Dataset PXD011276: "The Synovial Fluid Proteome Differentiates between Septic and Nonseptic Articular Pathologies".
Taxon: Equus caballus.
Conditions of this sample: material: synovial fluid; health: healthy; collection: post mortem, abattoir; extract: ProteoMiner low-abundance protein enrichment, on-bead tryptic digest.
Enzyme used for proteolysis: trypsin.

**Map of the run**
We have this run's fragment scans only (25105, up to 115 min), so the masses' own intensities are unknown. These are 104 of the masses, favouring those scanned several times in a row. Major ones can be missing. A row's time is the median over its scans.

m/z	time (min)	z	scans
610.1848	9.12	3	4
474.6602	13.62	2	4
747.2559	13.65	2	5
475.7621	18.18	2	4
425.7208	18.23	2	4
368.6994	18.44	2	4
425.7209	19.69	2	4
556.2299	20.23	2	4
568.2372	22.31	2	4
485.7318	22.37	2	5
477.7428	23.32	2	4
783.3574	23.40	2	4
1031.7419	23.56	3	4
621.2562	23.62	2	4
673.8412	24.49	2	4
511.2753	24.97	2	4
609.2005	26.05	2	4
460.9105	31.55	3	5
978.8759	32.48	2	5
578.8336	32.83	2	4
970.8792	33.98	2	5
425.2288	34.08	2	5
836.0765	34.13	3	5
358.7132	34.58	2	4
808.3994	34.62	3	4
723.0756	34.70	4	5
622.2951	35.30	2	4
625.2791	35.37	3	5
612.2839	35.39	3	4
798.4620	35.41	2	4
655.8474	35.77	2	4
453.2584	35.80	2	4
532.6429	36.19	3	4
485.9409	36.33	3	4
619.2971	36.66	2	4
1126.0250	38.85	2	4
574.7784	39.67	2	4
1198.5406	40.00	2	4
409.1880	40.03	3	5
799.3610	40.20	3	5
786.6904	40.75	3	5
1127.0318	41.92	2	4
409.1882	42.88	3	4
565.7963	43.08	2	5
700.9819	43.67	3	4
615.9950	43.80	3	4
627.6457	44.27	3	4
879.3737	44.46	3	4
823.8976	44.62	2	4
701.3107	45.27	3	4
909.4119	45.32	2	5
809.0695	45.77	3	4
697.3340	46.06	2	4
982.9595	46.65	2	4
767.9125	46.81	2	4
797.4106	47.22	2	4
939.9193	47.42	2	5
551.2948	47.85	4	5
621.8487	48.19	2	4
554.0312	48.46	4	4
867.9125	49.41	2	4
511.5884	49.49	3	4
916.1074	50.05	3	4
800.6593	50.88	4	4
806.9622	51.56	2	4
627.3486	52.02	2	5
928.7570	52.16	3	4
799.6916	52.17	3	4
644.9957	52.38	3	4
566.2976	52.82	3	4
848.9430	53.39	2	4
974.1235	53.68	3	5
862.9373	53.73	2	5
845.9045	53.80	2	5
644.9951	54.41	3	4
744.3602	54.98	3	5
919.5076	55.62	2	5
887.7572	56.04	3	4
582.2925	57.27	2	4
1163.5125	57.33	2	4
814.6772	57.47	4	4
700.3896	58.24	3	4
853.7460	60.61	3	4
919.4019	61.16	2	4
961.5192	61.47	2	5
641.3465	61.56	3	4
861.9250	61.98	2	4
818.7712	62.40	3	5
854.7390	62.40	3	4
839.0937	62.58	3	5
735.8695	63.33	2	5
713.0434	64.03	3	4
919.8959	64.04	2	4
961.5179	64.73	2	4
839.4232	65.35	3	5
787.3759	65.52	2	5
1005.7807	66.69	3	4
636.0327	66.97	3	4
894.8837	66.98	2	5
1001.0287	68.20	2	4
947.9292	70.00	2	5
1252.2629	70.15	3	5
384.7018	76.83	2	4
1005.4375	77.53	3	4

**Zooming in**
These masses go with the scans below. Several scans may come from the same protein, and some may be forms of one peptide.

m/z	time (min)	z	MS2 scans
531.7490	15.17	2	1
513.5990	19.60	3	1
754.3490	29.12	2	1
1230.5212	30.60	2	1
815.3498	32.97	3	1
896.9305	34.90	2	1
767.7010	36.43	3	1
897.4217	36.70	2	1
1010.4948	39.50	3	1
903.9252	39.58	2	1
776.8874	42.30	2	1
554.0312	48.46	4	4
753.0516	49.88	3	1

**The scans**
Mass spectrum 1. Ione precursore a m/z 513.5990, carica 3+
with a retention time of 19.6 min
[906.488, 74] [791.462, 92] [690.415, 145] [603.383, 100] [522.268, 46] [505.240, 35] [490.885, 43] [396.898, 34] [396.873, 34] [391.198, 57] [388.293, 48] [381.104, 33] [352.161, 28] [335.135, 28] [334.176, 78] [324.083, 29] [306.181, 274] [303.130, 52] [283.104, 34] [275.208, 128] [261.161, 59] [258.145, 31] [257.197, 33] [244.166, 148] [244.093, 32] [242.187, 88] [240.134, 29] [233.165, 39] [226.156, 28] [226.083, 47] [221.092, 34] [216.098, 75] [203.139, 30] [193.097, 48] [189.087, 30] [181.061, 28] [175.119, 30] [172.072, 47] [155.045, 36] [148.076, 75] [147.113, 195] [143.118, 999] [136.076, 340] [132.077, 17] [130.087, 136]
Possible identities:
#1 [+57.0215]-IYGNQDTSSQLKK (75%)
From: Inter-alpha-trypsin inhibitor heavy chain 2 (ITIH2, F7DAF6), if the peptide is right
Annotated peaks: y1-NH3 at 130.087; imm. Y at 136.076; a1 at 143.118; y1 at 147.113; int. GN at 172.072; int. TS at 189.087; int. YG-CO at 193.097; int. SQ at 216.098; int. YG at 221.092; int. LK at 242.187; int. QD at 244.093; y2-H2O at 257.197; y2 at 275.208; int. SSQ at 303.130; a2 at 306.181; b2 at 334.176; int. YGN at 335.135; y3 at 388.293; b3 at 391.198; b4 at 505.240; y5 at 603.383; y6 at 690.415; y7 at 791.462; y8 at 906.488

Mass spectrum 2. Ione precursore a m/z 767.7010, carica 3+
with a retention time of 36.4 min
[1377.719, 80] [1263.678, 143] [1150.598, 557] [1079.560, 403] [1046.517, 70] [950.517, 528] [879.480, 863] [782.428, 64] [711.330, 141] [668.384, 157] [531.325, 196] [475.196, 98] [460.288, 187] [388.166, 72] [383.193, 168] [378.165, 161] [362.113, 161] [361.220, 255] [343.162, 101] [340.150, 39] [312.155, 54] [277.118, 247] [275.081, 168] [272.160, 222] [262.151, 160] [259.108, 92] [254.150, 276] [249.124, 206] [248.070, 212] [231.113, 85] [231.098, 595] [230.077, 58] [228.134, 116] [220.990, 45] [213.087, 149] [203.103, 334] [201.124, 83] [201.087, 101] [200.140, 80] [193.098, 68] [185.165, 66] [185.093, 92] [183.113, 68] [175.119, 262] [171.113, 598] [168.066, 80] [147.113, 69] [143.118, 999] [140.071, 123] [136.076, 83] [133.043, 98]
Possible identities:
#1 AVTEFESC[+57.0215]NLAEAPNHAVVSR (99%)
From: a variant or close relative of Serotransferrin (TF, P27425)
Annotated peaks: imm. C(cam) at 133.043; a2 at 143.118; b2 at 171.113; y1 at 175.119; int. VT-H2O at 183.113; int. NL-CO at 200.140; int. AE at 201.087; int. VT at 201.124; int. TE-CO at 203.103; int. TE-H2O at 213.087; int. NL at 228.134; int. TE at 231.098; int. SC[+57.0215] at 248.070; int. EF-CO at 249.124; b3-H2O at 254.150; int. EF-H2O at 259.108; y2 at 262.151; b3 at 272.160; int. C[+57.0215]N at 275.081; int. EF at 277.118; y3 at 361.220; int. SC[+57.0215]N at 362.113; int. TEF at 378.165; b4-H2O at 383.193; int. C[+57.0215]NL at 388.166; y4 at 460.288; int. SC[+57.0215]NL at 475.196; y5 at 531.325; y6 at 668.384; y7 at 782.428; y8 at 879.480; y9 at 950.517; y10 at 1079.560; y11 at 1150.598; y12 at 1263.678; y13 at 1377.719

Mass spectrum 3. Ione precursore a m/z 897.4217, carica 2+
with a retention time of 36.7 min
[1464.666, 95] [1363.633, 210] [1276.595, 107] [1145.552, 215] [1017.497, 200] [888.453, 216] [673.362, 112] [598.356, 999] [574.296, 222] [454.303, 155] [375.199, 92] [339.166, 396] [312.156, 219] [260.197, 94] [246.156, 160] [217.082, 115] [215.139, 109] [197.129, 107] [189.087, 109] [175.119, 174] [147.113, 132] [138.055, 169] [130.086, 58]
Possible identities:
#1 DTLTSMQESQVAQQ[+0.9840]AR (95%)
#2 DTLTSMQESQVAQ[+0.9840]QAR (5%)
From: Apolipoprotein C-III (APOC3, P0DN28)
Annotated peaks for the first candidate: y1 at 175.119; a2 at 189.087; int. TL-H2O at 197.129; int. TL at 215.139; b2 at 217.082; y2 at 246.156; b3-H2O at 312.156; y3 at 375.199; y5 at 574.296; y6 at 673.362; y8 at 888.453; y9 at 1017.497; y10 at 1145.552; y11 at 1276.595; y12 at 1363.633; y13 at 1464.666

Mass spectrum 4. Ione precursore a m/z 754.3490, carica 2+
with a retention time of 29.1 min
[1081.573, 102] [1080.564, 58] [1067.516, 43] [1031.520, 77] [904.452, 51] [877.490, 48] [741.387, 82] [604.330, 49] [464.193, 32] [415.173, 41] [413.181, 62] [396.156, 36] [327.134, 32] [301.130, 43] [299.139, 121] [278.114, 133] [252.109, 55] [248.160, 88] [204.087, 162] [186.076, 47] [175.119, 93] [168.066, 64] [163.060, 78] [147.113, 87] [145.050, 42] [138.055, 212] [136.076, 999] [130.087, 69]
Possible identities:
#1 GGYYYYHNLETK (99%)
From: Ras GTPase-activating-like protein IQGAP1 (IQGAP1, A0A3Q2HXB2)
Annotated peaks: y1-NH3 at 130.087; imm. Y at 136.076; y1 at 147.113; y2 at 248.160; int. HN at 252.109; b3 at 278.114; int. YY-CO at 299.139; int. YH at 301.130; int. YY at 327.134; int. YHN at 415.173; int. YYH at 464.193; y5 at 604.330; y6 at 741.387; y7 at 904.452; y8 at 1067.516

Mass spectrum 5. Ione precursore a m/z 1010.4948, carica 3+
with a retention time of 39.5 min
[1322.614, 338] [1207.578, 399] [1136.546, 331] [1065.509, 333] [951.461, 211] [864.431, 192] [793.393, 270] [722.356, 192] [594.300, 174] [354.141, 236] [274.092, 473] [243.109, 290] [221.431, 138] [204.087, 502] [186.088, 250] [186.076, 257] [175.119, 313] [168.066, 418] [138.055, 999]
Possible identities:
#1 QGGQAGPLQKEELQSGVDAANSAAQQYQR (90%)
From: Ras GTPase-activating-like protein IQGAP1 (IQGAP1, A0A3Q2HXB2)
Annotated peaks: y1 at 175.119; b2 at 186.088; b3 at 243.109; b4-NH3 at 354.141; y4 at 594.300; y5 at 722.356; y6 at 793.393; y7 at 864.431; y8 at 951.461; y9 at 1065.509; y10 at 1136.546; y11 at 1207.578; y12 at 1322.614

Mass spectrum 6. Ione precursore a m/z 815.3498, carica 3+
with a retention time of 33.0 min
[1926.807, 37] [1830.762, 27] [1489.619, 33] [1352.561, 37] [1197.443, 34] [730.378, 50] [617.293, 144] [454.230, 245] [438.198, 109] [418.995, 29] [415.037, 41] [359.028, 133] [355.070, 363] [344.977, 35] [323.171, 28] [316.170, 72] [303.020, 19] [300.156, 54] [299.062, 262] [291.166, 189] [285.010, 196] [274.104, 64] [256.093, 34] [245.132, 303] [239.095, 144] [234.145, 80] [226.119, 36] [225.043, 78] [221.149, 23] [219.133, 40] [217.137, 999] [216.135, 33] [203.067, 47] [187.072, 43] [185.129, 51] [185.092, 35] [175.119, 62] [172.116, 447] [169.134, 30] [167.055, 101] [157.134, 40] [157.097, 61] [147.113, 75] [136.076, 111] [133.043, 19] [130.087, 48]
Possible identities:
#1 MLADSPPQDHSC[+57.0215]C[+57.0215]SGALYYGSK (99%)
From: Inter-alpha-trypsin inhibitor heavy chain 2 (ITIH2, F7DAF6)
Annotated peaks: y1-NH3 at 130.087; imm. C(cam) at 133.043; imm. Y at 136.076; y1 at 147.113; int. SP-CO at 157.097; int. LA-CO at 157.134; int. SP at 185.092; int. LA at 185.129; int. AD at 187.072; int. DS at 203.067; y2-H2O at 216.135; a2 at 217.137; int. PQ at 226.119; y2 at 234.145; b2 at 245.132; int. ADS-H2O at 256.093; int. ADS at 274.104; y3 at 291.166; int. LAD at 300.156; b3 at 316.170; int. PPQ at 323.171; int. PPQD at 438.198; y4 at 454.230; y5 at 617.293; y6 at 730.378; y12 at 1352.561; y13 at 1489.619; y17 at 1926.807

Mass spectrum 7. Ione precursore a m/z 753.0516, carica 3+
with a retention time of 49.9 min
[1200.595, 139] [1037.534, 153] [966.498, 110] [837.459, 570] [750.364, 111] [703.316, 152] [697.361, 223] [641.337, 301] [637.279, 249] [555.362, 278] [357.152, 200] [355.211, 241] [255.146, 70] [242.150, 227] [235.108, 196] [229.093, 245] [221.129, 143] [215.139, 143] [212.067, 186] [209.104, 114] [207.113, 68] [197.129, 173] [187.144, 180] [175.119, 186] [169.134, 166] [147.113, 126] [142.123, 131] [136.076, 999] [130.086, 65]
Possible identities:
#1 NNQFQALLQYAEPVSAQHAK (99%)
From: Polypyrimidine tract-binding protein 1 (PTBP1, A0A9L0S312)
Annotated peaks: y1-NH3 at 130.086; imm. Y at 136.076; y1 at 147.113; int. PV-CO at 169.134; int. PV at 197.129; int. YA-CO at 207.113; int. HA at 209.104; b2-NH3 at 212.067; b2 at 229.093; int. YA at 235.108; int. LQ at 242.150; y3 at 355.211; b3 at 357.152; y6 at 641.337; b6 at 703.316; y8 at 837.459; y9 at 966.498; y10 at 1037.534; y11 at 1200.595

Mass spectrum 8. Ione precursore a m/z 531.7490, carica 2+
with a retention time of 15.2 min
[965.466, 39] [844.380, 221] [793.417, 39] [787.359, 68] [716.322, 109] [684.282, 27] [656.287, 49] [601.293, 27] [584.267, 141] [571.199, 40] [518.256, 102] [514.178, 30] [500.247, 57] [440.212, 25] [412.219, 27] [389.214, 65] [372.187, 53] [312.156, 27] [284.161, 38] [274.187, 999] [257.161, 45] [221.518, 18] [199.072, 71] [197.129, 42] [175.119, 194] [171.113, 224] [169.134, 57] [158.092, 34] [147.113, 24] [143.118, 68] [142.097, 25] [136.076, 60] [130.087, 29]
Possible identities: unknown

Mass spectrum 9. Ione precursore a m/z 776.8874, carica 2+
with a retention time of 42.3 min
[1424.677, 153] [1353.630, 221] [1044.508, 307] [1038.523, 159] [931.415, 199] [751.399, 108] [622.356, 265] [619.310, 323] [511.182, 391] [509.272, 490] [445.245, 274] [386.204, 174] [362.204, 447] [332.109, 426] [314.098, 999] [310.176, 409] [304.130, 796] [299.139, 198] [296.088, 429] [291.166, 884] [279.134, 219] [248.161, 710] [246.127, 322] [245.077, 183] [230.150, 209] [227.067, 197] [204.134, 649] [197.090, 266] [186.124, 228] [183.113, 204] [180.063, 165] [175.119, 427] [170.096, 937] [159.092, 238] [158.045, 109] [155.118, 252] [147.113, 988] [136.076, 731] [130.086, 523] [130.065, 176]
Possible identities:
#1 KAADETWELFASGK (99%)
From: Transthyretin (TTR, F6UL68)
Annotated peaks: y1-NH3 at 130.086; y1 at 147.113; imm. W at 159.092; b2-NH3 at 183.113; y2-H2O at 186.124; y2 at 204.134; y3 at 291.166; y4 at 362.204; b4 at 386.204; y5 at 509.272; y6 at 622.356; y7 at 751.399; b8 at 931.415; y9 at 1038.523; b9 at 1044.508; y12 at 1353.630; y13 at 1424.677

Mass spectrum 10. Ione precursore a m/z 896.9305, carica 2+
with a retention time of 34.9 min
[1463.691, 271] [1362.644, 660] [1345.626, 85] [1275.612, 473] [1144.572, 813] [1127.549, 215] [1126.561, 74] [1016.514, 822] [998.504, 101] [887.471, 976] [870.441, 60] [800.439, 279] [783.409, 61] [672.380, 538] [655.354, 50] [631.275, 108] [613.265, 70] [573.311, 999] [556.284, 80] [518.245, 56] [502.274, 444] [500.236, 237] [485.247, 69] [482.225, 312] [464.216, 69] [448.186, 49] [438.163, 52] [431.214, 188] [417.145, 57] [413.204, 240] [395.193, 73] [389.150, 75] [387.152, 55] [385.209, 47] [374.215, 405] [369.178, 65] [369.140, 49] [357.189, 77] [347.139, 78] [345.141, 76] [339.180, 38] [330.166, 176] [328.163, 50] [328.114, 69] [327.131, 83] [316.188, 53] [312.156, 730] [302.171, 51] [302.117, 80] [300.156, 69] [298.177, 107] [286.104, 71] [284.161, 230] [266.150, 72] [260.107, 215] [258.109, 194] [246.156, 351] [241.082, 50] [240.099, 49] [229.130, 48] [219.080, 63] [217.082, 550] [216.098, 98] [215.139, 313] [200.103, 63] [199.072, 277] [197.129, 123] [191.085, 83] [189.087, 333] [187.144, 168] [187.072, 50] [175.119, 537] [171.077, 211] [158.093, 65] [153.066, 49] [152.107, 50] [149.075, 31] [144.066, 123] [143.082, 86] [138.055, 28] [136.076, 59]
Relative to scan 3, the neutral mass is about 0.98 Da lighter. The peaks in common include scan 3's b2, y1 and y2. Moved by the same mass: that scan's y3 to 374.215, y5 to 573.311, y6 to 672.380, y8 to 887.471, y9 to 1016.514.
Possible identities:
#1 DTLTSMQESQVAQQAR (99%)
From: Apolipoprotein C-III (APOC3, P0DN28)
Annotated peaks: y1-NH3 at 158.093; y1 at 175.119; int. TL-CO at 187.144; a2 at 189.087; int. SM-CO at 191.085; int. TL-H2O at 197.129; b2-H2O at 199.072; int. AQ at 200.103; int. TL at 215.139; int. SQ at 216.098; b2 at 217.082; int. SM at 219.080; y2-NH3 at 229.130; int. QE-H2O at 240.099; y2 at 246.156; int. QE at 258.109; int. MQ at 260.107; int. TLT-H2O at 298.177; a3 at 302.171; b3-H2O at 312.156; int. TLT at 316.188; int. QES-H2O at 327.131; int. AQQ at 328.163; b3 at 330.166; int. QES at 345.141; int. SMQ at 347.139; y3-NH3 at 357.189; y3 at 374.215; int. MQE at 389.150; b4-H2O at 413.204; b4 at 431.214; int. TSMQ at 448.186; y4-NH3 at 485.247; b5-H2O at 500.236; y4 at 502.274; b5 at 518.245; y5-NH3 at 556.284; y5 at 573.311; b6-H2O at 631.275; y6-NH3 at 655.354; y6 at 672.380; y7-NH3 at 783.409; y7 at 800.439; y8-NH3 at 870.441; y8 at 887.471; y9-H2O at 998.504; y9 at 1016.514; y10-H2O at 1126.561; y10-NH3 at 1127.549; y10 at 1144.572; y11 at 1275.612; y12-NH3 at 1345.626; y12 at 1362.644; y13 at 1463.691

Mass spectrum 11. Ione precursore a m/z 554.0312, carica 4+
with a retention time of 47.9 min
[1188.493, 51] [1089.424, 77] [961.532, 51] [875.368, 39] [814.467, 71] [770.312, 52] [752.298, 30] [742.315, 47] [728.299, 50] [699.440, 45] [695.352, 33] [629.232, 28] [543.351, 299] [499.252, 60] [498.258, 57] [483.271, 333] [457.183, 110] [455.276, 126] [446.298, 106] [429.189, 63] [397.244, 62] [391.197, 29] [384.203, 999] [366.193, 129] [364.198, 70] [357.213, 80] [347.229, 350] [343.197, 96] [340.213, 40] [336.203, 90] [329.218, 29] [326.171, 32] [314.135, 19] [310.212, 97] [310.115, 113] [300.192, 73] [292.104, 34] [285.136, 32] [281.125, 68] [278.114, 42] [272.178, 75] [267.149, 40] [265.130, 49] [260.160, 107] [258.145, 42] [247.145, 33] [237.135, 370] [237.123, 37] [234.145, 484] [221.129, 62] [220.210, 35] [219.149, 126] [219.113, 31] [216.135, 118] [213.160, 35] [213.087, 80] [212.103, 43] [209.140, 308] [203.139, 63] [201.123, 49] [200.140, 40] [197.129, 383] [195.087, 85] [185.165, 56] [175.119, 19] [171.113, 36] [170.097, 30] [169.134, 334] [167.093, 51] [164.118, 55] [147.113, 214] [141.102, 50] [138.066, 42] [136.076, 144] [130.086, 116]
Possible identities:
#1 FVHVPDTFDGHFDGVPVISK (99%)
From: Inter-alpha-trypsin inhibitor heavy chain 2 (ITIH2, F7DAF6)
Annotated peaks: y1-NH3 at 130.086; y1 at 147.113; int. GH-CO at 167.093; int. VP-CO at 169.134; int. VI-CO at 185.165; int. GH at 195.087; int. VP at 197.129; int. IS at 201.123; int. VH-CO at 209.140; int. PD at 213.087; int. VI at 213.160; y2-H2O at 216.135; a2 at 219.149; y2 at 234.145; int. VH at 237.135; b2 at 247.145; y5^2 at 272.178; int. HF at 285.136; int. VIS at 300.192; int. DGH at 310.115; int. PVI at 310.212; int. PDT at 314.135; y3-H2O at 329.218; int. VHV at 336.203; y3 at 347.229; b3-H2O at 366.193; b3 at 384.203; int. PVIS at 397.244; y4 at 446.298; a4 at 455.276; int. FDGH at 457.183; b4 at 483.271; y5 at 543.351; b6 at 695.352; y7 at 699.440; y8 at 814.467; y9 at 961.532

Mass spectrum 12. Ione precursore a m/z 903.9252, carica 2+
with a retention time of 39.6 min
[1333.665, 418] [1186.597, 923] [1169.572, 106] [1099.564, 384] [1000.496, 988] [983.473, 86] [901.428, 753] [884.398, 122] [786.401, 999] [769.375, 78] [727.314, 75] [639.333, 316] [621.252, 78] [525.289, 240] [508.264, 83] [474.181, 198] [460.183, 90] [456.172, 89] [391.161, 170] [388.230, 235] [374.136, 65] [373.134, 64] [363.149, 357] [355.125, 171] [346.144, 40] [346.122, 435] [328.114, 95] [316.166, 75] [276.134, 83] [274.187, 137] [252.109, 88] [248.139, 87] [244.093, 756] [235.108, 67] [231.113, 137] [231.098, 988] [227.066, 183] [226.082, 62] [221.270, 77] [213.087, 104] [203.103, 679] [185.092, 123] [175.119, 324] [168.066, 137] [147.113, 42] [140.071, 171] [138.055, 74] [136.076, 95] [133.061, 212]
Possible identities:
#1 TEDQFSVVDFNHNVR (99%)
From: Inter-alpha-trypsin inhibitor heavy chain 2 (ITIH2, F7DAF6)
Annotated peaks: y1 at 175.119; a2 at 203.103; b2-H2O at 213.087; b2 at 231.098; int. FS at 235.108; int. DQ at 244.093; int. QF-CO at 248.139; int. NH at 252.109; y2 at 274.187; int. QF at 276.134; b3-H2O at 328.114; b3 at 346.122; int. EDQ-H2O at 355.125; int. EDQ at 373.134; y3 at 388.230; int. DQF at 391.161; b4-H2O at 456.172; b4 at 474.181; y4-NH3 at 508.264; y4 at 525.289; b5 at 621.252; y5 at 639.333; y6-NH3 at 769.375; y6 at 786.401; y7-NH3 at 884.398; y7 at 901.428; y8-NH3 at 983.473; y8 at 1000.496; y9 at 1099.564; y10-NH3 at 1169.572; y10 at 1186.597; y11 at 1333.665

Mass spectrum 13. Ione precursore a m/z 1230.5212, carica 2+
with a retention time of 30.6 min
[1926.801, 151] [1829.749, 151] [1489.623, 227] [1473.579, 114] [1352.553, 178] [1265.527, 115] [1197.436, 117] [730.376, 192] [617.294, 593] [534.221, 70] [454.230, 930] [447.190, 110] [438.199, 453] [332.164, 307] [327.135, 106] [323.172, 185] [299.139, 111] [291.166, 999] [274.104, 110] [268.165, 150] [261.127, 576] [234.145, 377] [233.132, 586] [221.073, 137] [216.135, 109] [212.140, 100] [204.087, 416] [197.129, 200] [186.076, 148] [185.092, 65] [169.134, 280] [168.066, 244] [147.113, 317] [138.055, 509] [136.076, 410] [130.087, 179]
Compared with scan 6, this peptide measures about 16.00 Da heavier. Shared peaks include scan 6's y2, y3, y4, y5, y6, y12, y13 and y17. Moved by the same mass: that scan's b2 to 261.127, b3 to 332.164.
Possible identities:
#1 M[+15.9949]LADSPPQDHSC[+57.0215]C[+57.0215]SGALYYGSK (99%)
From: Inter-alpha-trypsin inhibitor heavy chain 2 (ITIH2, F7DAF6)
Annotated peaks: y1-NH3 at 130.087; imm. Y at 136.076; y1 at 147.113; int. SP at 185.092; b2-CH4SO at 197.129; y2-H2O at 216.135; a2 at 233.132; y2 at 234.145; b2 at 261.127; b3-CH4SO at 268.165; int. ADS at 274.104; y3 at 291.166; int. YY-CO at 299.139; int. PPQ at 323.172; int. YY at 327.135; b3 at 332.164; int. PPQD at 438.199; b4 at 447.190; y4 at 454.230; b5 at 534.221; y5 at 617.294; y6 at 730.376; y11 at 1265.527; y12 at 1352.553; y13 at 1489.623; y16 at 1829.749; y17 at 1926.801

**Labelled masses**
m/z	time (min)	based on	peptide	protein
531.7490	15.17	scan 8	unknown	-
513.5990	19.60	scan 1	[+57.0215]-IYGNQDTSSQLKK (uncertain)	ITIH2, if the peptide is right
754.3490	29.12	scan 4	GGYYYYHNLETK	IQGAP1
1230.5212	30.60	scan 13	M[+15.9949]LADSPPQDHSC[+57.0215]C[+57.0215]SGALYYGSK	ITIH2
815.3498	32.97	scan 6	MLADSPPQDHSC[+57.0215]C[+57.0215]SGALYYGSK	ITIH2
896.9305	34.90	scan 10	DTLTSMQESQVAQQAR	APOC3
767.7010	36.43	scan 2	AVTEFESC[+57.0215]NLAEAPNHAVVSR	a variant or close relative of TF
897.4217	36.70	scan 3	DTLTSMQESQVAQQ[+0.9840]AR (site uncertain)	APOC3
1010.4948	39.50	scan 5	QGGQAGPLQKEELQSGVDAANSAAQQYQR	IQGAP1
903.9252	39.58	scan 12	TEDQFSVVDFNHNVR	ITIH2
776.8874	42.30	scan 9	KAADETWELFASGK	TTR
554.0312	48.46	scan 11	FVHVPDTFDGHFDGVPVISK	ITIH2
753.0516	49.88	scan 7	NNQFQALLQYAEPVSAQHAK	PTBP1

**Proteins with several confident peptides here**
- Scans 4 and 5: 2 peptides of Ras GTPase-activating-like protein IQGAP1 (IQGAP1, A0A3Q2HXB2). These scans cover residues 551-579 and 884-895 of its 1849 residues.
- Scans 6, 11, 12 and 13: 3 peptides of Inter-alpha-trypsin inhibitor heavy chain 2 (ITIH2, F7DAF6). These scans cover residues 223-242, 342-356 and 639-660 of its 946 residues. Scan 1 may belong here too.